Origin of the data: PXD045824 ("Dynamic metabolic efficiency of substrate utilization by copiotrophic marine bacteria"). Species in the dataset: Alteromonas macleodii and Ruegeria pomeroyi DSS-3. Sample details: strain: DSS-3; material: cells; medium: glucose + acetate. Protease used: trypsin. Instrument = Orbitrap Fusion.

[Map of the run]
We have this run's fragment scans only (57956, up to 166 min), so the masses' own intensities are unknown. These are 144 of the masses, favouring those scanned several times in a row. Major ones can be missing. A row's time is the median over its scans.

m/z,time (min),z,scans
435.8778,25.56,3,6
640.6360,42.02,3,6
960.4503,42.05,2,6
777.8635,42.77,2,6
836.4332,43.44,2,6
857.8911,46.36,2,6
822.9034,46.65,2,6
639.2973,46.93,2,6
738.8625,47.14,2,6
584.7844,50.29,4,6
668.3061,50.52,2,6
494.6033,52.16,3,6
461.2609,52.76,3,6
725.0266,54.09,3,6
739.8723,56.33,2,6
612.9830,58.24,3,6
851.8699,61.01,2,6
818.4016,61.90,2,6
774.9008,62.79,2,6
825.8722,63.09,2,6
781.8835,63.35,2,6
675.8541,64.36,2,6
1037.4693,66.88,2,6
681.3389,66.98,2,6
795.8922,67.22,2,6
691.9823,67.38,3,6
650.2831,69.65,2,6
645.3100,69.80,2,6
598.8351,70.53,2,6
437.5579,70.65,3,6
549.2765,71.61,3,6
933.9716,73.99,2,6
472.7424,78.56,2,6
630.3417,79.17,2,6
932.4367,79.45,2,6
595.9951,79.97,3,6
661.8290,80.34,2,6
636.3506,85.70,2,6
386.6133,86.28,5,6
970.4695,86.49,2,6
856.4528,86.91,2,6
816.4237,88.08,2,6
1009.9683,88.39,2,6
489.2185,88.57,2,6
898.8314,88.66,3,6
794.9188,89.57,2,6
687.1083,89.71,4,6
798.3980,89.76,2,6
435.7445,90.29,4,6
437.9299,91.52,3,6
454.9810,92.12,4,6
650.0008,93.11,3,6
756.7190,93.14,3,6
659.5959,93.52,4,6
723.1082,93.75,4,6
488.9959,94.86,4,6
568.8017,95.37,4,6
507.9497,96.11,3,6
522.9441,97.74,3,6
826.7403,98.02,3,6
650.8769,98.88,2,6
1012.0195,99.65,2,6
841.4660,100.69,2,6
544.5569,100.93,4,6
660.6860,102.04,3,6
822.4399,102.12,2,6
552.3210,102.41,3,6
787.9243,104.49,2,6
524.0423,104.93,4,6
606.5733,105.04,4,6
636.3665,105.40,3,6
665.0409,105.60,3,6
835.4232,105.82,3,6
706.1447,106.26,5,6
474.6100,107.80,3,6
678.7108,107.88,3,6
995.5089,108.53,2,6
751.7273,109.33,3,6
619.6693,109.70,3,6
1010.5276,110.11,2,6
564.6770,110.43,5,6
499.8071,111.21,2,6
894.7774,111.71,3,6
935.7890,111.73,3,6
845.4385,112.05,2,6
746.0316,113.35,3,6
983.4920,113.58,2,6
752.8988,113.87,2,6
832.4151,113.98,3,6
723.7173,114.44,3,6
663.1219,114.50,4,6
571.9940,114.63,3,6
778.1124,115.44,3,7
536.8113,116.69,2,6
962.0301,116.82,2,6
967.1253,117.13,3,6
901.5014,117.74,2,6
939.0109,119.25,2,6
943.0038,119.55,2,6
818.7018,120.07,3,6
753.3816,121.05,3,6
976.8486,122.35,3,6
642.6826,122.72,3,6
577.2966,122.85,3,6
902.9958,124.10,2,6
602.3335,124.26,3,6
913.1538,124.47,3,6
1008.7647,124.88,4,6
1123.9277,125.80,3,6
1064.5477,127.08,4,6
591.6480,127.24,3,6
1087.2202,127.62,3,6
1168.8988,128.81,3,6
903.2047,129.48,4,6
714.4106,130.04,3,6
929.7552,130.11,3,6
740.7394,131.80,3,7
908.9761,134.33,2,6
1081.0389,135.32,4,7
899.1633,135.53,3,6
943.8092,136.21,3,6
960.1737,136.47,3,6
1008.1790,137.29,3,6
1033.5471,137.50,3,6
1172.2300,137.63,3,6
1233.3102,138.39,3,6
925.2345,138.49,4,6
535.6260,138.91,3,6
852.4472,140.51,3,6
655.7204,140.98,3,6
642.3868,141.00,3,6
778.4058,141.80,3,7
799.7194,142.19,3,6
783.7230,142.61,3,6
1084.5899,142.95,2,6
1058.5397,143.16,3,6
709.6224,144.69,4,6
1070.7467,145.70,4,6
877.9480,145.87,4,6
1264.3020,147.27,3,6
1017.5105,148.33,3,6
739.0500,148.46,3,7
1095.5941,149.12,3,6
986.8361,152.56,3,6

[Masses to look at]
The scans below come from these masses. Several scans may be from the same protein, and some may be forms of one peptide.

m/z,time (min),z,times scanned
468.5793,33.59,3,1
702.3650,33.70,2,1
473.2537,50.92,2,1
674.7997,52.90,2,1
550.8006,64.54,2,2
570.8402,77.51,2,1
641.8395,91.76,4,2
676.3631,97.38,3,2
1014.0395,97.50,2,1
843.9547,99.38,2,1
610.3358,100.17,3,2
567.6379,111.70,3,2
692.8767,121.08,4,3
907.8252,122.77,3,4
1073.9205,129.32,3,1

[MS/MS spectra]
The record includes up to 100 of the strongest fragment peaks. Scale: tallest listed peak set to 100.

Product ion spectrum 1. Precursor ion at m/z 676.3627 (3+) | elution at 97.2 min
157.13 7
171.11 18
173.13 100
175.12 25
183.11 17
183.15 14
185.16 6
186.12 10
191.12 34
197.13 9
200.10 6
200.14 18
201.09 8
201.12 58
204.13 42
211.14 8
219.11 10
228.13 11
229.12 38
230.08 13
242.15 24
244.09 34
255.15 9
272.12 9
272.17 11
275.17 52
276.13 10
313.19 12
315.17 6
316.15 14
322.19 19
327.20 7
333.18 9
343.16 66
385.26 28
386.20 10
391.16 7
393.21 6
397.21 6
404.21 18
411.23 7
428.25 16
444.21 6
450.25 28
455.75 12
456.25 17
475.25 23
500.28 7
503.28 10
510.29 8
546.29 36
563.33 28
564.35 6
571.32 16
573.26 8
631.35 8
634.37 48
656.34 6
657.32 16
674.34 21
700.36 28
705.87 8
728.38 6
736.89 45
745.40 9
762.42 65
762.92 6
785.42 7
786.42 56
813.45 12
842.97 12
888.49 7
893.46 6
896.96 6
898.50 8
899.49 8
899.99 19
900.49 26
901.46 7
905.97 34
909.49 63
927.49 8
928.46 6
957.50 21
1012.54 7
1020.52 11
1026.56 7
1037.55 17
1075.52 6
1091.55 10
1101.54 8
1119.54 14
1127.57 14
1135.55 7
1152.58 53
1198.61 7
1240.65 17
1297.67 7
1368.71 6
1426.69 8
Peak identities: 186.12 is y2-H2O | 201.12 is a2 | 204.13 is y2 | 229.12 is b2 | 272.12 is int AAE | 275.17 is y3 | 313.19 is int LQA | 315.17 is a3 | 316.15 is int VSE | 327.20 is int NLV | 343.16 is b3 | 386.20 is y4-H2O | 404.21 is y4 | 428.25 is a4 | 456.25 is b4 | 475.25 is y5 | 546.29 is y6 | 656.34 is y7-H2O | 657.32 is y7-NH3 | 674.34 is y7 | 736.89 is y14 2+ | 786.42 is y15 2+ | 842.97 is y16 2+ | 899.49 is a8 | 899.99 is y17 2+ | 900.49 is y17 2+ 13C | 927.49 is b8 | 957.50 is y18 2+ | 1127.57 is b10 | 1240.65 is b11 | 1368.71 is y13-NH3
Leading candidate: LDNLVSEREALLQAAEAGK (confidence 0.99)
Source protein: Multidrug resistance efflux pump, putative (SPO0645, Q5LVQ5)
Apparently also in the isolation window: AFGTELGRDATPLEADLPR/3 at m/z 677.02, with 175.12 is y1 | 219.11 is b2 | 272.17 is y2 | 276.13 is b3 | 385.26 is y3 | 500.28 is y4 | 571.32 is y5 | 700.36 is y6 | 813.45 is y7 | 1119.54 is b11

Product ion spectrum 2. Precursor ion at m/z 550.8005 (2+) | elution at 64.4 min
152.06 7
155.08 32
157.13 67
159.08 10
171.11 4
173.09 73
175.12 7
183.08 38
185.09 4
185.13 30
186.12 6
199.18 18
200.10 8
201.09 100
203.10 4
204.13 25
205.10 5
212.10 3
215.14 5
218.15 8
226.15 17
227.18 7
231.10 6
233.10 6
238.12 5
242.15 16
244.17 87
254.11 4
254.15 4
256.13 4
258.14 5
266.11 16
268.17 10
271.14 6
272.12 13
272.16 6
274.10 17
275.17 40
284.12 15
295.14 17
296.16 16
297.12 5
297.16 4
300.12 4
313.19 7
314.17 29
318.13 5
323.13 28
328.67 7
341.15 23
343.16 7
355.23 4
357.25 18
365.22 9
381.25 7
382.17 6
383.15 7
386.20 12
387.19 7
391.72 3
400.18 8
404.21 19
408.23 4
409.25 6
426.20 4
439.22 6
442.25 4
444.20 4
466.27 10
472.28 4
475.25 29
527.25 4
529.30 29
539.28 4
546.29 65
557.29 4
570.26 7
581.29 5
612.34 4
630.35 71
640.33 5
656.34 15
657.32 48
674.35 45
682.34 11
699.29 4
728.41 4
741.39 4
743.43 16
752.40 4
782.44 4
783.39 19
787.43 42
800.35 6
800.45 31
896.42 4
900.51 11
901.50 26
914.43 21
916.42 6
Compared with scan 1, the neutral mass is about 926.48 Da lighter. Shared peaks include scan 1's y2, y3, y4, y5, y6 and y7. Moved by the same mass: scan 1's b10 to 201.09 (b2 here), b11 to 314.17 (b3 here).
Peak identities: 173.09 is a2 | 183.08 is b2-H2O | 186.12 is y2-H2O | 199.18 is int LL-CO | 200.10 is int QA | 201.09 is b2 | 204.13 is y2 | 227.18 is int LL | 242.15 is int LQ | 254.11 is int AAE-H2O | 258.14 is y3-NH3 | 271.14 is int QAA | 272.12 is int AAE | 275.17 is y3 | 296.16 is b3-H2O | 313.19 is int LQA | 314.17 is b3 | 328.67 is y7-H2O 2+ | 343.16 is int AAEA | 355.23 is int LLQ | 386.20 is y4-H2O | 387.19 is y4-NH3 | 400.18 is int QAAE | 404.21 is y4 | 409.25 is b4-H2O | 442.25 is y9-NH3 2+ | 475.25 is y5 | 546.29 is y6 | 656.34 is y7-H2O | 657.32 is y7-NH3 | 674.35 is y7 | 787.43 is y8 | 900.51 is y9
Leading candidate: EALLQAAEAGK (confidence 0.99)
Source protein: Multidrug resistance efflux pump, putative (SPO0645, Q5LVQ5)
Apparently also in the isolation window: AIMTTDTFAK/2 at m/z 549.78, with 185.13 is b2 | 218.15 is y2 | 365.22 is y3 | 466.27 is y4 | 581.29 is y5 | 682.34 is y6 | 783.39 is y7 | 914.43 is y8

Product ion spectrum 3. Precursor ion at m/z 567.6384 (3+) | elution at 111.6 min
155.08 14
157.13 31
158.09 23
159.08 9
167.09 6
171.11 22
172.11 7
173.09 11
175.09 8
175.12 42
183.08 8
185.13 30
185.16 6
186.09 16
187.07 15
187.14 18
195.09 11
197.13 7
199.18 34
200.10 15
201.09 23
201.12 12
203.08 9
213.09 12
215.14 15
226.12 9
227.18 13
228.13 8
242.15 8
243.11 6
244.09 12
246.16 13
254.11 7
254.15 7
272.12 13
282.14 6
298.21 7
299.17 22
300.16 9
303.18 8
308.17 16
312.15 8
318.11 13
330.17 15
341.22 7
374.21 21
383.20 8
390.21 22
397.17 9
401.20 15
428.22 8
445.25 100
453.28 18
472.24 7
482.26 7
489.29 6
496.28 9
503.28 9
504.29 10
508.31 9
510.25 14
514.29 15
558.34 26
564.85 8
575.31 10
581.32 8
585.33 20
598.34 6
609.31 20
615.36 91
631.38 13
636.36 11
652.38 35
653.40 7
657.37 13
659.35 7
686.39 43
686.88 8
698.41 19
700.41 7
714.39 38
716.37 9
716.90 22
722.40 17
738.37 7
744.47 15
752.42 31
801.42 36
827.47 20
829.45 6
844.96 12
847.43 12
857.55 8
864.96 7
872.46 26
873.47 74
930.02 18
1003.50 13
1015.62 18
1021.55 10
Peak identities: 157.13 is a2 | 158.09 is y1-NH3 | 175.12 is y1 | 185.13 is b2 | 242.15 is int AGI | 244.09 is int DAG | 246.16 is y2 | 298.21 is b3 | 300.16 is int DLA | 312.15 is int LTD-H2O | 318.11 is int MAD | 330.17 is int LTD | 374.21 is y3 | 401.20 is int ALTD | 428.22 is y4-NH3 | 445.25 is y4 | 514.29 is b5 | 558.34 is y5 | 615.36 is y6 | 686.39 is y7 | 698.41 is b7 | 801.42 is y8 | 829.45 is b8 | 872.46 is y9 | 1003.50 is y10
Leading candidate: LALTDLAMADAGIAQAR (confidence 0.99)
Source protein: Multidrug resistance efflux pump, putative (SPO0645, Q5LVQ5)
Apparently also in the isolation window: AMGHLVLPDSLLGHLGPAVSAGR/4 at m/z 567.81, with 203.08 is b2 | 303.18 is y3 | 390.21 is y4 | 397.17 is b4 | 510.25 is b5 | 657.37 is y7 | 714.39 is y8 | 722.40 is b7 | 827.47 is y9 | 1021.55 is y11

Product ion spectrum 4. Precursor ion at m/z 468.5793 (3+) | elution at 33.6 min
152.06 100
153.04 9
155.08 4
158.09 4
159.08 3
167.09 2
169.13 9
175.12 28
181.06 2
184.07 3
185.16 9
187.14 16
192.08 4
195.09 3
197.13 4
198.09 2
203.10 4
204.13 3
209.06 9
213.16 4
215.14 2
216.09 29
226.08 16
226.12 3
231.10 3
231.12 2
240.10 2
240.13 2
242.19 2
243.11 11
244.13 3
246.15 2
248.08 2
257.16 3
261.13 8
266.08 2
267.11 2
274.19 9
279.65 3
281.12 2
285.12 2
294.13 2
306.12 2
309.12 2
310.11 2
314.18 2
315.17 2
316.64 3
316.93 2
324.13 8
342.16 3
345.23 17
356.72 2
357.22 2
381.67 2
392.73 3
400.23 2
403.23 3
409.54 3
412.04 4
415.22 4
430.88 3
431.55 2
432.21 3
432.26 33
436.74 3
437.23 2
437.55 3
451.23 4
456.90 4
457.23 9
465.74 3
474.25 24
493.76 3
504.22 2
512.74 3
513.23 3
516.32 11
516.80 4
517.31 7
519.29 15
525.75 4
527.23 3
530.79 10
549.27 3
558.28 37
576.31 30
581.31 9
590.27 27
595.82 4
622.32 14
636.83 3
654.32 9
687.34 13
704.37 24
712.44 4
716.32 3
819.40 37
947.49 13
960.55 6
Peak identities: 158.09 is y1-NH3 | 175.12 is y1 | 226.08 is b2-NH3 | 243.11 is b2 | 257.16 is y2-NH3 | 274.19 is y2 | 279.65 is y6-H2O 2+ | 345.23 is y3 | 432.26 is y4 | 465.74 is y9-NH3 2+ | 474.25 is y9 2+ | 519.29 is y5 | 530.79 is y10 2+ | 576.31 is y6 | 581.31 is y11 2+ | 636.83 is y12-NH3 2+ | 687.34 is y7-NH3 | 704.37 is y7 | 819.40 is y8 | 947.49 is y9
Leading candidate: NQTLKDQGSSAVR (confidence 0.99)
Source protein: Multidrug resistance efflux pump, putative (SPO0645, Q5LVQ5)

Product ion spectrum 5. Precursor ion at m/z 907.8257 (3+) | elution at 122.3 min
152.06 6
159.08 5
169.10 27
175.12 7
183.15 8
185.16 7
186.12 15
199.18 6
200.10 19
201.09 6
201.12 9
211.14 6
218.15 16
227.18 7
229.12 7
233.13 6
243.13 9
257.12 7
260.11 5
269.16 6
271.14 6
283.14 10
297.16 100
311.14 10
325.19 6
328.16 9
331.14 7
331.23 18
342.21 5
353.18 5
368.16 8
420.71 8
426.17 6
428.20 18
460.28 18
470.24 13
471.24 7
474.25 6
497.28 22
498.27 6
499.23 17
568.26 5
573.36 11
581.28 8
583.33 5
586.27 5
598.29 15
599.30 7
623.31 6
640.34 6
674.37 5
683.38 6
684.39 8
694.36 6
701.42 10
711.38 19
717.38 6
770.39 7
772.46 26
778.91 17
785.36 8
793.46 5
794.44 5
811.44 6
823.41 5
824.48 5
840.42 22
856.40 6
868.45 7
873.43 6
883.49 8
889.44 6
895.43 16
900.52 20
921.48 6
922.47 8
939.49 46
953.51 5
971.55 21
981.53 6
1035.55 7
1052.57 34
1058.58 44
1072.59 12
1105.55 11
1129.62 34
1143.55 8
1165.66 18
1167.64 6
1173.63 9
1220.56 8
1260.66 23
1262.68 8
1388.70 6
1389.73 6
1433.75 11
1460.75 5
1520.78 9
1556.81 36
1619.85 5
Peak identities: 159.08 is int AS | 169.10 is int PA | 183.15 is int IP-CO | 186.12 is a3 | 199.18 is int LI-CO | 200.10 is int AQ | 201.12 is y2-NH3 | 211.14 is int IP | 218.15 is y2 | 227.18 is int LI | 229.12 is int EV | 243.13 is int IE | 257.12 is int QQ | 260.11 is int QM | 271.14 is int AAQ | 297.16 is int PAQ | 328.16 is int AQQ | 331.14 is int AQM | 331.23 is y3 | 342.21 is y6-H2O 2+ | 428.20 is int PAQM | 460.28 is y4 | 498.27 is int QQQI | 499.23 is int PAQMA | 573.36 is y5 | 586.27 is int PAQMAS | 598.29 is b6 | 683.38 is a7 | 684.39 is y6-NH3 | 694.36 is b7-NH3 | 701.42 is y6 | 711.38 is b7 | 770.39 is y15-NH3 2+ | 772.46 is y7 | 778.91 is y15 2+ | 840.42 is b8 | 883.49 is y8-NH3 | 900.52 is y8 | 921.48 is b9-H2O | 922.47 is b9-NH3 | 939.49 is b9 | 971.55 is y9 | 1035.55 is b10-NH3 | 1052.57 is b10 | 1058.58 is y10 | 1129.62 is y11 | 1165.66 is b11 | 1260.66 is y12 | 1556.81 is y15
Leading candidate: AAAQQQIEVLIPAQMASAQAQLELAK (confidence 0.99)
Source protein: Multidrug resistance efflux pump, putative (SPO0645, Q5LVQ5)
Apparently also in the isolation window: FYDLNKNPIVSPYTGEIVELDLGK/3 at m/z 908.81, with 426.17 is b3 | 674.37 is y6 | 895.43 is b7 | 1072.59 is y10 | 1173.63 is y11 | 1433.75 is y13 | 1520.78 is y14 | 1619.85 is y15

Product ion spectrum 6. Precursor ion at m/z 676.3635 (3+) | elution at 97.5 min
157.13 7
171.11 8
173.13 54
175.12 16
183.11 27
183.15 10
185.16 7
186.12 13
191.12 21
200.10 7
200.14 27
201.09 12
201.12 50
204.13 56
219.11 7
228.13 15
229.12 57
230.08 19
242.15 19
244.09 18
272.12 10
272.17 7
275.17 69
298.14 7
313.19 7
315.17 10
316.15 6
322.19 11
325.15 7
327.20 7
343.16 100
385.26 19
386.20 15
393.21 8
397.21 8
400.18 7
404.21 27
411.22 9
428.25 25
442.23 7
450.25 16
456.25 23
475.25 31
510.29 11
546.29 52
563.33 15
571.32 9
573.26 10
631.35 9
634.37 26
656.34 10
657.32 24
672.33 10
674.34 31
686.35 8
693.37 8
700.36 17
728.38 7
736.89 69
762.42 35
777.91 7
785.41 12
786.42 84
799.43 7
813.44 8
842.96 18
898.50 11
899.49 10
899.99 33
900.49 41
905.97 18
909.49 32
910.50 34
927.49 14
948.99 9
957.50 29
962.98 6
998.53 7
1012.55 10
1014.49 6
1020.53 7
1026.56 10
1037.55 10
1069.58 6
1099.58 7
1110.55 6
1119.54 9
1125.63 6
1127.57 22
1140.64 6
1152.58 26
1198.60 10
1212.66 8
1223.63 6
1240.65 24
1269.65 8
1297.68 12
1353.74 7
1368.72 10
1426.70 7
Same precursor as scan 1 and at about the same time. The peaks in common include scan 1's y5, y6, y7, y14 2+, y15 2+, y16 2+, y17 2+ and y18 2+.
Peak identities: 186.12 is y2-H2O | 200.10 is int QA | 200.14 is int NL-CO | 201.09 is int EA | 201.12 is a2 | 204.13 is y2 | 228.13 is int NL | 229.12 is b2 | 230.08 is int DN | 242.15 is int LQ | 272.12 is int AAE | 275.17 is y3 | 298.14 is int VSE-H2O | 313.19 is int LQA | 315.17 is a3 | 316.15 is int VSE | 325.15 is b3-H2O | 327.20 is int NLV | 343.16 is b3 | 386.20 is y4-H2O | 400.18 is int QAAE | 404.21 is y4 | 428.25 is a4 | 442.23 is int DNLV | 456.25 is b4 | 475.25 is y5 | 546.29 is y6 | 656.34 is y7-H2O | 657.32 is y7-NH3 | 674.34 is y7 | 693.37 is y13 2+ | 728.38 is y14-NH3 2+ | 736.89 is y14 2+ | 777.91 is y15-NH3 2+ | 786.42 is y15 2+ | 842.96 is y16 2+ | 899.99 is y17 2+ | 900.49 is y17 2+ 13C | 927.49 is b8 | 948.99 is y18-NH3 2+ | 957.50 is y18 2+ | 1099.58 is a10 | 1110.55 is b10-NH3 | 1127.57 is b10 | 1212.66 is a11 | 1223.63 is b11-NH3 | 1240.65 is b11 | 1353.74 is b12 | 1368.72 is y13-NH3
Leading candidate: LDNLVSEREALLQAAEAGK (confidence 0.99)
Source protein: Multidrug resistance efflux pump, putative (SPO0645, Q5LVQ5)
Apparently also in the isolation window: AFGTELGRDATPLEADLPR/3 at m/z 677.02, with 175.12 is y1 | 219.11 is b2 | 272.17 is y2 | 385.26 is y3 | 571.32 is y5 | 700.36 is y6 | 813.44 is y7 | 910.50 is y8 | 1119.54 is b11

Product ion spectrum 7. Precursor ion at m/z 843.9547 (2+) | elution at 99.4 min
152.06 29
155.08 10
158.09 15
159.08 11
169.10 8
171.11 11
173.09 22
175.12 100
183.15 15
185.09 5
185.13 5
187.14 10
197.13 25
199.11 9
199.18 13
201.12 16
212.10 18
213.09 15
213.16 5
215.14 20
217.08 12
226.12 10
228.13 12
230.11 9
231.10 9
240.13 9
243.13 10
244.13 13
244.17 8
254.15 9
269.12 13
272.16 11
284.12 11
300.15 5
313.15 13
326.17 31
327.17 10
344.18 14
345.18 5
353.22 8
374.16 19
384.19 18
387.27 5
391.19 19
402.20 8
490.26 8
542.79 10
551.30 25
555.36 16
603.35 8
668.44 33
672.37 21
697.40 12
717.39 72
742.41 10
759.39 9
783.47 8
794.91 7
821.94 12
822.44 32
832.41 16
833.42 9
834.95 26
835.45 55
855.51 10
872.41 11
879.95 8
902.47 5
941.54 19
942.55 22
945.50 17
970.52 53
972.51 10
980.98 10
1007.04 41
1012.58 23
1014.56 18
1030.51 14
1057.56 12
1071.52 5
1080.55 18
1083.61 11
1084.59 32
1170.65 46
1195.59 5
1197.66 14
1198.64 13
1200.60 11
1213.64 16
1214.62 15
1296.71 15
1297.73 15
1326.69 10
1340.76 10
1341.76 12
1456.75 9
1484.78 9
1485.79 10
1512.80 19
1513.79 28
Peak identities: 158.09 is y1-NH3 | 175.12 is y1 | 187.14 is a2 | 197.13 is b2-H2O | 213.09 is int TE-H2O | 213.16 is int LV | 215.14 is b2 | 217.08 is int SE | 228.13 is int NL | 231.10 is int TE | 243.13 is int EI | 326.17 is b3-H2O | 344.18 is b3 | 374.16 is y3-NH3 | 391.19 is y3 | 490.26 is y4 | 542.79 is b9 2+ | 551.30 is y9 2+ | 603.35 is y5 | 672.37 is y11 2+ | 717.39 is y6 | 742.41 is b6 | 832.41 is y7 | 834.95 is p-H2O 2+ | 835.45 is p-NH3 2+ | 945.50 is y8 | 970.52 is b8 | 1084.59 is y9-NH3 | 1197.66 is b10 | 1296.71 is b11 | 1326.69 is y11-NH3 | 1512.80 is b13 | 1513.79 is b13 13C
Leading candidate: LTEIERLDNLVSER (confidence 0.99)
Source protein: Multidrug resistance efflux pump, putative (SPO0645, Q5LVQ5)

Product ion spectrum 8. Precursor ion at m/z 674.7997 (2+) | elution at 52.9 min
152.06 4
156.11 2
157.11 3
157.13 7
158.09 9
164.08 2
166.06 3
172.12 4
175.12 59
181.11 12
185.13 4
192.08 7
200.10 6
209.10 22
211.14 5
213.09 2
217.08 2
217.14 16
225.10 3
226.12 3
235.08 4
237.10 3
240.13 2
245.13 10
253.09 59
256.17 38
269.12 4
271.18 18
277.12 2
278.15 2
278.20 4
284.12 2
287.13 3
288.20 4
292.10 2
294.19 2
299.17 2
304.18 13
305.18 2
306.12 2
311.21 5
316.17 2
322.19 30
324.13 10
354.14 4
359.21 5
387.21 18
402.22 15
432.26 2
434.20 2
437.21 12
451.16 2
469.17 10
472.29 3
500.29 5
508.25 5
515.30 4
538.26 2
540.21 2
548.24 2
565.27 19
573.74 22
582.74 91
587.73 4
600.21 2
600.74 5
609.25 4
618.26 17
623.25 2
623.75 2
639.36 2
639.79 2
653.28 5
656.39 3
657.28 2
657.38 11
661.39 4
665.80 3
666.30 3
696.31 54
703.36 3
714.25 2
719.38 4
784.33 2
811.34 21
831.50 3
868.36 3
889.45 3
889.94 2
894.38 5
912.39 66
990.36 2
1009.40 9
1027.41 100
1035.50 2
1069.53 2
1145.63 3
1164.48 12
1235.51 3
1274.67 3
Peak identities: 157.11 is y1-H2O | 157.13 is a2 | 158.09 is y1-NH3 | 175.12 is y1 | 181.11 is int AH-CO | 185.13 is b2 | 209.10 is int AH | 217.08 is int DT | 225.10 is int HD-CO | 253.09 is int HD | 277.12 is int FE | 287.13 is y2-NH3 | 294.19 is a3 | 304.18 is b3-H2O | 322.19 is b3 | 324.13 is int AHD | 354.14 is int HDT | 434.20 is y3-NH3 | 437.21 is b4 | 469.17 is int HDTD | 508.25 is y4 | 538.26 is b5 | 548.24 is y5-NH3 | 565.27 is y5 | 573.74 is y10-H2O 2+ | 582.74 is y10 2+ | 609.25 is y11-H2O 2+ | 618.26 is y11 2+ | 653.28 is b6 | 665.80 is p-H2O 2+ | 666.30 is p-H2O 2+ 13C | 696.31 is y6 | 784.33 is b7 | 811.34 is y7 | 894.38 is y8-H2O | 912.39 is y8 | 1009.40 is y9-H2O | 1027.41 is y9 | 1164.48 is y10 | 1235.51 is y11
Leading candidate: LAHDTDMGGFER (confidence 0.99)
Source protein: Multidrug resistance efflux pump, putative (SPO0645, Q5LVQ5)

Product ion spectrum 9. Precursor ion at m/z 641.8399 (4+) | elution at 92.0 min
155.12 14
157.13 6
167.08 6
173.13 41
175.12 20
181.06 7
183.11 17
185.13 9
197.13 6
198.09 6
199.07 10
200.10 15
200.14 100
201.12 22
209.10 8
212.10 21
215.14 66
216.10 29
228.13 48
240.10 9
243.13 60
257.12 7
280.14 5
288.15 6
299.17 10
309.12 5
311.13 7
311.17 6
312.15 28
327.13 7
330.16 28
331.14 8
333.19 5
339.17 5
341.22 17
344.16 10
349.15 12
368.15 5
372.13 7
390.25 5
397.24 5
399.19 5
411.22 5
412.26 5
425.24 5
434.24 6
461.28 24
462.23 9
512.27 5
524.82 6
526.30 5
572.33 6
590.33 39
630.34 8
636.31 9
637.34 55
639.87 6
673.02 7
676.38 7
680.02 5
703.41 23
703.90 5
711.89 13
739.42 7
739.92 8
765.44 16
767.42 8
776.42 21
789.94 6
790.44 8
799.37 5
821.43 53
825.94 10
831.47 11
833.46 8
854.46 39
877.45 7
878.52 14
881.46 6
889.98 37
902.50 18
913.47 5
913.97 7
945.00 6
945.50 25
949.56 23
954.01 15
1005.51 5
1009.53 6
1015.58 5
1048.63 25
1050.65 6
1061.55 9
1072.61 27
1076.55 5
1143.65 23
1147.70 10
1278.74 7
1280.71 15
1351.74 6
Peak identities: 157.13 is int IA-CO | 173.13 is int SL-CO | 183.11 is int SL-H2O | 185.13 is int IA | 198.09 is int SQ-H2O | 200.10 is int QA | 201.12 is int SL | 209.10 is int AH | 215.14 is a2 | 216.10 is int SQ | 243.13 is b2 | 257.12 is int QQ | 280.14 is int AAH | 288.15 is int SLS | 312.15 is b3-H2O | 330.16 is b3 | 344.16 is int SQQ | 390.25 is y3 | 425.24 is b4-H2O | 461.28 is y4 | 512.27 is b5-H2O | 572.33 is y11 2+ | 590.33 is y5 | 637.34 is p-H2O 4+ | 676.38 is y13 2+ | 703.41 is y6 | 711.89 is y14 2+ | 767.42 is y15-H2O 2+ | 776.42 is y15 2+ | 825.94 is y16 2+ | 831.47 is y7 | 854.46 is y17 2+ | 881.46 is y18-NH3 2+ | 889.98 is y18 2+ | 902.50 is y8 | 945.00 is y19-H2O 2+ | 945.50 is y19-NH3 2+ | 954.01 is y19 2+ | 1009.53 is y20-NH3 2+ | 1061.55 is y21 2+ | 1072.61 is y10 | 1143.65 is y11 | 1280.71 is y12 | 1351.74 is y13
Leading candidate: LESLSQQAGVEAAHAGIAQIEASRK (confidence 0.99)
Source protein: Multidrug resistance efflux pump, putative (SPO0645, Q5LVQ5)
Apparently also in the isolation window: NIIANPNC[+57.0215]STAQMVVALKPLHDR/4 at m/z 641.34, with 175.12 is y1 | 228.13 is b2 | 341.22 is b3 | 412.26 is b4 | 526.30 is b5 | 765.44 is y6 | 878.52 is y7 | 949.56 is y8 | 1048.63 is y9 | 1147.70 is y10 | 1278.74 is y11

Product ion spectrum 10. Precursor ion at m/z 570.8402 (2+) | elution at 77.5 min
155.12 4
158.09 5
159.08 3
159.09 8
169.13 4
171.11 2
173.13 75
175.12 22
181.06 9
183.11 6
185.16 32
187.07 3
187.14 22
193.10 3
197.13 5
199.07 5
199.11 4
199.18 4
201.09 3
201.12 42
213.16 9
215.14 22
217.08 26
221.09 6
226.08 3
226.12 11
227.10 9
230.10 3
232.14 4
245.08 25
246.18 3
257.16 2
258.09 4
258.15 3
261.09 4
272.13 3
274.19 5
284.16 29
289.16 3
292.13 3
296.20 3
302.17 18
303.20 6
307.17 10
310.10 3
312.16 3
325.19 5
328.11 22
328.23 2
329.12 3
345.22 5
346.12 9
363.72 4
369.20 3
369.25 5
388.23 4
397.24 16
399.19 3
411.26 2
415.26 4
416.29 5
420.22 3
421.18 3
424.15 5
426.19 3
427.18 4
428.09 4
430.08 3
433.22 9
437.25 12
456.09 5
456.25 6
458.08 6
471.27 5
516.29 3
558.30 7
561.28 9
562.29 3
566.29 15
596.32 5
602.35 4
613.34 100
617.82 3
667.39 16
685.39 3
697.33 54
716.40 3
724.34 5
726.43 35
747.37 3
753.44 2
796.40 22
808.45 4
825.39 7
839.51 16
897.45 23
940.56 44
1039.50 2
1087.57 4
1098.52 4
Peak identities: 158.09 is y1-NH3 | 173.13 is a2 | 175.12 is y1 | 183.11 is b2-H2O | 187.14 is int TI-CO | 197.13 is int TI-H2O | 201.12 is b2 | 215.14 is int TI | 226.12 is int PQ | 232.14 is y2 | 284.16 is b3-H2O | 289.16 is y3 | 302.17 is b3 | 307.17 is y6 2+ | 325.19 is int PQV | 363.72 is y7 2+ | 388.23 is y4 | 397.24 is b4-H2O | 415.26 is b4 | 516.29 is y5 | 596.32 is y6-NH3 | 613.34 is y6 | 726.43 is y7 | 839.51 is y8 | 940.56 is y9
Leading candidate: TVTILPQVGGR (confidence 0.99)
Source protein: Multidrug resistance efflux pump, putative (SPO0645, Q5LVQ5)

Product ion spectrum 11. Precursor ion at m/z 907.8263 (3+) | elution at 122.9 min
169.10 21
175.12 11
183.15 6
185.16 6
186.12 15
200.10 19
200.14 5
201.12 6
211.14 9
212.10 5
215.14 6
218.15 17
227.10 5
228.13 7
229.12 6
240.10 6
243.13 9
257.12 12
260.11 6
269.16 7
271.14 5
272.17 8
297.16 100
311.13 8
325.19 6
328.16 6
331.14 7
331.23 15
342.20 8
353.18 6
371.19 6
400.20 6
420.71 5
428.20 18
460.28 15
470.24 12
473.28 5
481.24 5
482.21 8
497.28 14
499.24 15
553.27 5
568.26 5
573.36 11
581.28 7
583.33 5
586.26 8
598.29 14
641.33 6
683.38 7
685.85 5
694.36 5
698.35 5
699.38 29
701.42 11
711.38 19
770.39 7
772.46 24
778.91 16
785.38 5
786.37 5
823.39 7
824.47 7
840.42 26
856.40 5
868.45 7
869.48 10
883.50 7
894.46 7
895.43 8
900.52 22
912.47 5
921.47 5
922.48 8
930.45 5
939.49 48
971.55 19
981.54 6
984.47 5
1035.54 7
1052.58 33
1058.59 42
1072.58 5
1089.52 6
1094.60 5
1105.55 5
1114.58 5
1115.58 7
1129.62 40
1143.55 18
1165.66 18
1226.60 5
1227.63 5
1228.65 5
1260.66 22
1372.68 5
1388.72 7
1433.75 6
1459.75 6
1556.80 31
Same precursor as scan 5. Recurring here: that scan's y7, y8, y9, y10, y11, y12, y15 and y15 2+.
Peak identities: 169.10 is int PA | 183.15 is int IP-CO | 186.12 is a3 | 200.10 is int AQ | 200.14 is y2-H2O | 201.12 is y2-NH3 | 211.14 is int IP | 215.14 is int IE-CO | 218.15 is y2 | 229.12 is int EV | 243.13 is int IE | 257.12 is int QQ | 260.11 is int QM | 271.14 is int AAQ | 297.16 is int PAQ | 328.16 is int AQQ | 331.14 is int AQM | 331.23 is y3 | 342.20 is int IEV | 353.18 is int QIE-H2O | 371.19 is int QIE | 428.20 is int PAQM | 460.28 is y4 | 470.24 is b5 | 499.24 is int PAQMA | 573.36 is y5 | 598.29 is b6 | 683.38 is a7 | 694.36 is b7-NH3 | 701.42 is y6 | 711.38 is b7 | 770.39 is y15-NH3 2+ | 772.46 is y7 | 778.91 is y15 2+ | 823.39 is b8-NH3 | 840.42 is b8 | 900.52 is y8 | 921.47 is b9-H2O | 939.49 is b9 | 971.55 is y9 | 1035.54 is b10-NH3 | 1052.58 is b10 | 1058.59 is y10 | 1129.62 is y11 | 1165.66 is b11 | 1260.66 is y12 | 1388.72 is y13 | 1459.75 is y14 | 1556.80 is y15
Leading candidate: AAAQQQIEVLIPAQMASAQAQLELAK (confidence 0.99)
Source protein: Multidrug resistance efflux pump, putative (SPO0645, Q5LVQ5)

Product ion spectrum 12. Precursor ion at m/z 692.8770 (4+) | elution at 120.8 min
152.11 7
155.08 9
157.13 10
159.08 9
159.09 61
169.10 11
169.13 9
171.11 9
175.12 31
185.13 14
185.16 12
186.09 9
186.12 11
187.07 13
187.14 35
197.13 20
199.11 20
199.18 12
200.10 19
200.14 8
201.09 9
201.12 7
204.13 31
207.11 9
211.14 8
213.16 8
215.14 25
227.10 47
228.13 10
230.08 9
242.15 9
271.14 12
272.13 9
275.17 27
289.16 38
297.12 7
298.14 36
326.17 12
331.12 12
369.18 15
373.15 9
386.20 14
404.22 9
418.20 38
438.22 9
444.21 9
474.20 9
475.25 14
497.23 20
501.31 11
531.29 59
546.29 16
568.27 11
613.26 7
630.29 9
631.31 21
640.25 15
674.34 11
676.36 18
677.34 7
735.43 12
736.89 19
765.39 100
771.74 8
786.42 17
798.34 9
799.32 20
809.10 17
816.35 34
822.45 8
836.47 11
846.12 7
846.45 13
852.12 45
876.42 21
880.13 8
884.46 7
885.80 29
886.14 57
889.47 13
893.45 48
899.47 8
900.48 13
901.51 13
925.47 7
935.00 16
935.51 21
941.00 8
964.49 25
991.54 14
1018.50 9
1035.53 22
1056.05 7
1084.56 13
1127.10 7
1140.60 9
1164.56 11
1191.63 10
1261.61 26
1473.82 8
Against scan 6, the neutral mass is about 741.41 Da heavier. Recurring here: that scan's y2, y3, y4, y5, y6, y7, y14 2+ and y15 2+. Shifted by that mass: that scan's b3 to 1084.56 (b9 here).
Peak identities: 186.12 is y2-H2O | 187.14 is a2 | 197.13 is b2-H2O | 204.13 is y2 | 215.14 is b2 | 271.14 is int QAA | 275.17 is y3 | 326.17 is b3-H2O | 386.20 is y4-H2O | 404.22 is y4 | 475.25 is y5 | 546.29 is y6 | 674.34 is y7 | 676.36 is y19 3+ | 736.89 is y14 2+ | 786.42 is y15 2+ | 809.10 is y22 3+ | 852.12 is y23 3+ | 885.80 is y24 3+ | 886.14 is y24 3+ 13C | 899.47 is b15 2+ | 935.00 is b16 2+ | 991.54 is b17 2+ | 1084.56 is b9
Leading candidate: LTEIERLDNLVSEREALLQAAEAGK (confidence 0.99)
Source protein: Multidrug resistance efflux pump, putative (SPO0645, Q5LVQ5)
Apparently also in the isolation window: ADWTDNLPEAAQAYLENR/3 at m/z 692.99, with 175.12 is y1 | 187.07 is b2 | 289.16 is y2 | 373.15 is b3 | 418.20 is y3 | 474.20 is b4 | 531.29 is y4 | 765.39 is y6 | 816.35 is b7 | 893.45 is y7 | 964.49 is y8 | 1035.53 is y9 | 1164.56 is y10 | 1261.61 is y11

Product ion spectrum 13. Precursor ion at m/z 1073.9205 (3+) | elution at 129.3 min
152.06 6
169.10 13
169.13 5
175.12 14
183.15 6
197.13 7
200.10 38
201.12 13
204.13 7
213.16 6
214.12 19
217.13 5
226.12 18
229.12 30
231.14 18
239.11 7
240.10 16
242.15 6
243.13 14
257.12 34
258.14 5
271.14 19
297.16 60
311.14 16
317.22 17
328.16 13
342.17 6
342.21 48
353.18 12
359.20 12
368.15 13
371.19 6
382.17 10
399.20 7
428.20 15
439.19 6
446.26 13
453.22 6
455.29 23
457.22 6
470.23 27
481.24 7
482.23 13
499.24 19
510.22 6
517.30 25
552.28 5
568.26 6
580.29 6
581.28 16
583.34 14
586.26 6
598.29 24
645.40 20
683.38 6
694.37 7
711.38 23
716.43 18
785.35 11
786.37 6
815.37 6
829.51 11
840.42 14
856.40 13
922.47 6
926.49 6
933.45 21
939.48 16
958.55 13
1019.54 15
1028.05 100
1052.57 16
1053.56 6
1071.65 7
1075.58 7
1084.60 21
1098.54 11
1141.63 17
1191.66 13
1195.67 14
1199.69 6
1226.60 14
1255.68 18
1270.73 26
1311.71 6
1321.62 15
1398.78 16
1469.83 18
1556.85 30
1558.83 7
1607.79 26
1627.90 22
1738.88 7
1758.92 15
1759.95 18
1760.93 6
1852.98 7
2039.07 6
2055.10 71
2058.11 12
Relative to scan 11, the neutral mass is about 498.28 Da heavier. Shared peaks include scan 11's b5, b6, b7, b8, b9 and b10. Shifted by that mass: that scan's y2 to 716.43 (y7 here), y3 to 829.51 (y8 here), y4 to 958.55 (y9 here), y5 to 1071.65 (y10 here), y6 to 1199.69 (y11 here).
Peak identities: 169.10 is int PA | 200.10 is int AQ | 201.12 is int EV-CO | 204.13 is y2 | 213.16 is int VL | 214.12 is b3 | 229.12 is int EV | 242.15 is int QI | 243.13 is int IE | 257.12 is int QQ | 271.14 is int AAQ | 297.16 is int PAQ | 317.22 is y3 | 328.16 is int AQQ | 353.18 is int QIE-H2O | 371.19 is int QIE | 399.20 is int AAQQ | 428.20 is int PAQM | 446.26 is y4 | 453.22 is b5-NH3 | 455.29 is int IEVL | 470.23 is b5 | 499.24 is int PAQMA | 517.30 is y5 | 580.29 is b6-H2O | 581.28 is b6-NH3 | 586.26 is int PAQMAS | 598.29 is b6 | 645.40 is y6 | 683.38 is a7 | 711.38 is b7 | 716.43 is y7 | 829.51 is y8 | 840.42 is b8 | 922.47 is b9-NH3 | 939.48 is b9 | 958.55 is y9 | 1019.54 is y20-NH3 2+ | 1028.05 is y20 2+ | 1052.57 is b10 | 1071.65 is y10 | 1075.58 is y21-H2O 2+ | 1084.60 is y21 2+ | 1199.69 is y11 | 1270.73 is y12 | 1311.71 is y25 2+ | 1398.78 is y13 | 1469.83 is y14 | 1556.85 is y15 | 1627.90 is y16 | 1758.92 is y17 | 2055.10 is y20
Leading candidate: AAAQQQIEVLIPAQMASAQAQLELAKAELGK (confidence 0.99)
Source protein: Multidrug resistance efflux pump, putative (SPO0645, Q5LVQ5)

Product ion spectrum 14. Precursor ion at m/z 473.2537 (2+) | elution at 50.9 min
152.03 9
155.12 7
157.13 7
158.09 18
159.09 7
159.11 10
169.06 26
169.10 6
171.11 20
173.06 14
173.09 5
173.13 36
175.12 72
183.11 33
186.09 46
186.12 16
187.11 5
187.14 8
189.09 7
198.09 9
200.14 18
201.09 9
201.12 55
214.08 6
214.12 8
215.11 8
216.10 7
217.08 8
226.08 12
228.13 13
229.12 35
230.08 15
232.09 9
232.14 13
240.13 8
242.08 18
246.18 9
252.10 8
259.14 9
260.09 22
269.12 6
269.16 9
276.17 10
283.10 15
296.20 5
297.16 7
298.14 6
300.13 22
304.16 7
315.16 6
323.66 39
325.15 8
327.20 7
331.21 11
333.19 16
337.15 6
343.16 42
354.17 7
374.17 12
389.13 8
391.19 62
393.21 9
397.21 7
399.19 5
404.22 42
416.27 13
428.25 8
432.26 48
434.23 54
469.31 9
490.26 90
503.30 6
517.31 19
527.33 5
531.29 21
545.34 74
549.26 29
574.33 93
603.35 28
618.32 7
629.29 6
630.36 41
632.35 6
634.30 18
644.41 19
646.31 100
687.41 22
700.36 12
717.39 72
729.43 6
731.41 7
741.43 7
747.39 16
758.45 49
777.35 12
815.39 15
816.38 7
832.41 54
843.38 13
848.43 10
Relative to scan 7, this peptide measures about 741.40 Da lighter. The peaks in common include that scan's y1, y3, y4, y5, y6 and y7. Shifted by that mass: scan 7's b8 to 229.12 (b2 here).
Peak identities: 158.09 is y1-NH3 | 175.12 is y1 | 201.12 is a2 | 229.12 is b2 | 304.16 is y2 | 315.16 is a3 | 325.15 is b3-H2O | 327.20 is int NLV | 343.16 is b3 | 374.17 is y3-NH3 | 391.19 is y3 | 490.26 is y4 | 603.35 is y5 | 700.36 is y6-NH3 | 717.39 is y6 | 815.39 is y7-NH3 | 832.41 is y7
Leading candidate: LDNLVSER (confidence 0.99)
Source protein: Multidrug resistance efflux pump, putative (SPO0645, Q5LVQ5)
Apparently also in the isolation window: GLMPDGTTR/2 at m/z 474.23, with 171.11 is b2 | 276.17 is y2 | 434.23 is y4 | 549.26 is y5 | 646.31 is y6 | 777.35 is y7

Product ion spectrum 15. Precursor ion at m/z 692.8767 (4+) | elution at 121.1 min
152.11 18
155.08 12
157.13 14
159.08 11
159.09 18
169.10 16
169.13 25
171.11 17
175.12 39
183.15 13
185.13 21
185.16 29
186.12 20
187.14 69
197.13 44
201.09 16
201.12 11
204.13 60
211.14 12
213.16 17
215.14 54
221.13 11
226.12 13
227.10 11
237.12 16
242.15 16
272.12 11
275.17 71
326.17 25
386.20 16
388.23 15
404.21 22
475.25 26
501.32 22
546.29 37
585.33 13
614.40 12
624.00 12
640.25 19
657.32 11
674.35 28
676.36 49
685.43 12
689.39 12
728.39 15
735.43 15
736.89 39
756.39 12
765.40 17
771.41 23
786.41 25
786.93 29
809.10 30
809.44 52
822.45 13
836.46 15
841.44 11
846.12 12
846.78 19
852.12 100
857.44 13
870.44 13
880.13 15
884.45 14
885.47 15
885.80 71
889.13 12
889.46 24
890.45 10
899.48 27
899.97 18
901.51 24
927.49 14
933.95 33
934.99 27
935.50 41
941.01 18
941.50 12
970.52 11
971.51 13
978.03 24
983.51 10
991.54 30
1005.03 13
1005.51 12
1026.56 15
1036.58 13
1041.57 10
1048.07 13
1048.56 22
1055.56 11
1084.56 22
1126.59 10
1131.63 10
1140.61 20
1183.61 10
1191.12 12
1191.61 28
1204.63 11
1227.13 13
The same precursor as scan 12 and at about the same time. The peaks in common include scan 12's y6, y7, y14 2+, y15 2+, y19 3+, y22 3+, y23 3+ and y24 3+.
Peak identities: 157.13 is int AL-CO | 185.13 is int AL | 185.16 is int LV-CO | 186.12 is y2-H2O | 187.14 is a2 | 197.13 is b2-H2O | 201.09 is int EA | 204.13 is y2 | 213.16 is int LV | 215.14 is b2 | 242.15 is int LQ | 272.12 is int AAE | 275.17 is y3 | 326.17 is b3-H2O | 386.20 is y4-H2O | 404.21 is y4 | 475.25 is y5 | 546.29 is y6 | 657.32 is y7-NH3 | 674.35 is y7 | 676.36 is y19 3+ | 728.39 is y20 3+ | 736.89 is y14 2+ | 771.41 is y21 3+ | 786.41 is y15 2+ | 809.10 is y22 3+ | 809.44 is y22 3+ 13C | 852.12 is y23 3+ | 885.80 is y24 3+ | 934.99 is b16 2+ | 935.50 is b16 2+ 13C | 970.52 is b8 | 991.54 is b17 2+ | 1005.03 is y19-H2O 2+ | 1048.07 is b18 2+ | 1084.56 is b9
Leading candidate: LTEIERLDNLVSEREALLQAAEAGK (confidence 0.99)
Source protein: Multidrug resistance efflux pump, putative (SPO0645, Q5LVQ5)

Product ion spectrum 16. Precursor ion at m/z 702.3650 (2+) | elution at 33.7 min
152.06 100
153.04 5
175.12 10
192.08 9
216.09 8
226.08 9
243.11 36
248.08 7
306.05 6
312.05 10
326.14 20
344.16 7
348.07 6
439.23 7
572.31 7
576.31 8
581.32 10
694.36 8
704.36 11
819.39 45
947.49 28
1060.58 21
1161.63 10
The same neutral mass as scan 4, at another charge and at about the same time. Recurring here: that scan's b2, y1, y6, y7, y8, y9 and y11 2+.
Peak identities: 175.12 is y1 | 226.08 is b2-NH3 | 243.11 is b2 | 326.14 is b3-H2O | 344.16 is b3 | 439.23 is b4-H2O | 572.31 is y11-H2O 2+ | 576.31 is y6 | 581.32 is y11 2+ | 704.36 is y7 | 819.39 is y8 | 947.49 is y9 | 1060.58 is y10 | 1161.63 is y11
Leading candidate: NQTLKDQGSSAVR (confidence 0.99)
Source protein: Multidrug resistance efflux pump, putative (SPO0645, Q5LVQ5)

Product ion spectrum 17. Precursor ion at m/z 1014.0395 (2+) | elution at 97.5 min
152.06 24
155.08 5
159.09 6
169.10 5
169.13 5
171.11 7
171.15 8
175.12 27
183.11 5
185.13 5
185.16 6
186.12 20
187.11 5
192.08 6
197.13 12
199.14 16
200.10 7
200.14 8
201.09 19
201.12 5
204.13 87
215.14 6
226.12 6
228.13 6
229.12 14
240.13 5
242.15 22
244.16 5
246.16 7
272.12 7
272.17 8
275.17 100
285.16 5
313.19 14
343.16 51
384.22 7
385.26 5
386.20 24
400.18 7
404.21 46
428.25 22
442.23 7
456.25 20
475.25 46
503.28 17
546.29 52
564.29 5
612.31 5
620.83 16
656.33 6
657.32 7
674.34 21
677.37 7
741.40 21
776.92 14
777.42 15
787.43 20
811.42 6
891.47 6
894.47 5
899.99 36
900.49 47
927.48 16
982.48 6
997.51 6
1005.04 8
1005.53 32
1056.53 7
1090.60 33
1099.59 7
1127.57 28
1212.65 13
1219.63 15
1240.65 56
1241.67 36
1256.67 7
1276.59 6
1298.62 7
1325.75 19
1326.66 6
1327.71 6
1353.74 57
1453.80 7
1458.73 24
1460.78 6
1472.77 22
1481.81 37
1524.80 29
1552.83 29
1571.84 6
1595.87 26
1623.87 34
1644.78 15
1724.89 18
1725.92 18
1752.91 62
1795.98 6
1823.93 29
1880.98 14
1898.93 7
The same neutral mass as scan 1, in a different charge state and at about the same time. The peaks in common include that scan's b11, y2, y3, y4, y5, y6, y7 and y17 2+.
Peak identities: 185.13 is int AL | 186.12 is y2-H2O | 187.11 is y2-NH3 | 200.10 is int QA | 200.14 is int NL-CO | 201.09 is int EA | 201.12 is a2 | 204.13 is y2 | 228.13 is int NL | 229.12 is b2 | 242.15 is int LQ | 272.12 is int AAE | 275.17 is y3 | 313.19 is int LQA | 343.16 is b3 | 384.22 is int LQAA | 386.20 is y4-H2O | 400.18 is int QAAE | 404.21 is y4 | 428.25 is a4 | 442.23 is int DNLV | 456.25 is b4 | 475.25 is y5 | 546.29 is y6 | 564.29 is b10 2+ | 620.83 is b11 2+ | 656.33 is y7-H2O | 657.32 is y7-NH3 | 674.34 is y7 | 677.37 is b12 2+ | 741.40 is b13 2+ | 776.92 is b14 2+ | 777.42 is y15-H2O 2+ | 787.43 is y8 | 891.47 is y17-NH3 2+ | 899.99 is y17 2+ | 900.49 is y17 2+ 13C | 927.48 is b8 | 1005.04 is p-H2O 2+ | 1005.53 is p-NH3 2+ | 1056.53 is b9 | 1127.57 is b10 | 1240.65 is b11 | 1325.75 is a12 | 1353.74 is b12 | 1453.80 is a13 | 1472.77 is y14 | 1481.81 is b13 | 1552.83 is b14 | 1571.84 is y15 | 1595.87 is a15 | 1623.87 is b15 | 1752.91 is b16 | 1880.98 is b18
Leading candidate: LDNLVSEREALLQAAEAGK (confidence 0.99)
Source protein: Multidrug resistance efflux pump, putative (SPO0645, Q5LVQ5)

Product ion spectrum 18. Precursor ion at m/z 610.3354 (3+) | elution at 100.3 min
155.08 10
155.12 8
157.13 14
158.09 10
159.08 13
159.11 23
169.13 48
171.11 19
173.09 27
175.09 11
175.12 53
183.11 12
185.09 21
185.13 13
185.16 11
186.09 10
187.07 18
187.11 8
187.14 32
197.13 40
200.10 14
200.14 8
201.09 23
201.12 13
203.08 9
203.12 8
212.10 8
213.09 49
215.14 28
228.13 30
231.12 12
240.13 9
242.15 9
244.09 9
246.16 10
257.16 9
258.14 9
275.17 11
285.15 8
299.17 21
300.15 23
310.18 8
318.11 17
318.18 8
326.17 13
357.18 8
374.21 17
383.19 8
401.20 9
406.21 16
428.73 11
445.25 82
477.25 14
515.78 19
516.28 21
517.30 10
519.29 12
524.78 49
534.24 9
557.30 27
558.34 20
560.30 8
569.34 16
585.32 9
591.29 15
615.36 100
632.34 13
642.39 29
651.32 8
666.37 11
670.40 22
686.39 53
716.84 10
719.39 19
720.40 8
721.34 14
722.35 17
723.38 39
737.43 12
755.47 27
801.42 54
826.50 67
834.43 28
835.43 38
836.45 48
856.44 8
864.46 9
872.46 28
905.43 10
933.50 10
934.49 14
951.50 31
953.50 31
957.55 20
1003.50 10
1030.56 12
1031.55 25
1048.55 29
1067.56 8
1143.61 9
Compared with scan 3, this peptide measures about 128.09 Da heavier. Shared peaks include that scan's y3, y4, y5, y6, y7, y8, y9 and y10. Shifted by that mass: that scan's b5 to 642.39 (b6 here), b7 to 826.50 (b8 here), b8 to 957.55 (b9 here).
Peak identities: 158.09 is y1-NH3 | 175.12 is y1 | 242.15 is int AGI | 244.09 is int DAG | 246.16 is y2 | 300.15 is int DLA | 318.11 is int MAD | 374.21 is y3 | 401.20 is int ALTD | 445.25 is y4 | 558.34 is y5 | 615.36 is y6 | 642.39 is b6 | 686.39 is y7 | 719.39 is b15-H2O 2+ | 755.47 is b7 | 801.42 is y8 | 826.50 is b8 | 872.46 is y9 | 957.55 is b9 | 1003.50 is y10 | 1143.61 is b11
Leading candidate: KLALTDLAMADAGIAQAR (confidence 0.98)
Source protein: Multidrug resistance efflux pump, putative (SPO0645, Q5LVQ5)
Apparently also in the isolation window: SVPVLC[+57.0215]WTVR/2 at m/z 608.83, with 187.11 is b2 | 721.34 is y5 | 834.43 is y6 | 933.50 is y7 | 1030.56 is y8

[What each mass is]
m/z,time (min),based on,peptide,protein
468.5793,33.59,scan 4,NQTLKDQGSSAVR,"Multidrug resistance efflux pump, putative (Q5LVQ5)"
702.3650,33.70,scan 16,NQTLKDQGSSAVR,"Multidrug resistance efflux pump, putative (Q5LVQ5)"
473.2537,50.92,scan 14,LDNLVSER,"Multidrug resistance efflux pump, putative (Q5LVQ5)"
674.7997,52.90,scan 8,LAHDTDMGGFER,"Multidrug resistance efflux pump, putative (Q5LVQ5)"
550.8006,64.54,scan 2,EALLQAAEAGK,"Multidrug resistance efflux pump, putative (Q5LVQ5)"
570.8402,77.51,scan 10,TVTILPQVGGR,"Multidrug resistance efflux pump, putative (Q5LVQ5)"
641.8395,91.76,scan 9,LESLSQQAGVEAAHAGIAQIEASRK,"Multidrug resistance efflux pump, putative (Q5LVQ5)"
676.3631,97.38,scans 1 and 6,LDNLVSEREALLQAAEAGK,"Multidrug resistance efflux pump, putative (Q5LVQ5)"
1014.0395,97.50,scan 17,LDNLVSEREALLQAAEAGK,"Multidrug resistance efflux pump, putative (Q5LVQ5)"
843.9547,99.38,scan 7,LTEIERLDNLVSER,"Multidrug resistance efflux pump, putative (Q5LVQ5)"
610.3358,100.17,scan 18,KLALTDLAMADAGIAQAR,"Multidrug resistance efflux pump, putative (Q5LVQ5)"
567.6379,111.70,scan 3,LALTDLAMADAGIAQAR,"Multidrug resistance efflux pump, putative (Q5LVQ5)"
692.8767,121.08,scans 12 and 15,LTEIERLDNLVSEREALLQAAEAGK,"Multidrug resistance efflux pump, putative (Q5LVQ5)"
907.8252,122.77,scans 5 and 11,AAAQQQIEVLIPAQMASAQAQLELAK,"Multidrug resistance efflux pump, putative (Q5LVQ5)"
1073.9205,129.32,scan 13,AAAQQQIEVLIPAQMASAQAQLELAKAELGK,"Multidrug resistance efflux pump, putative (Q5LVQ5)"

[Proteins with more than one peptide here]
- Scans 1, 2, 3, 4, 5, 6, 7, 8, 9, 10, 11, 12, 13, 14, 15, 16, 17 and 18: 13 peptides of Multidrug resistance efflux pump, putative (SPO0645, Q5LVQ5). These scans cover residues 74-84, 105-146, 159-227 and 366-377 of its 412 residues.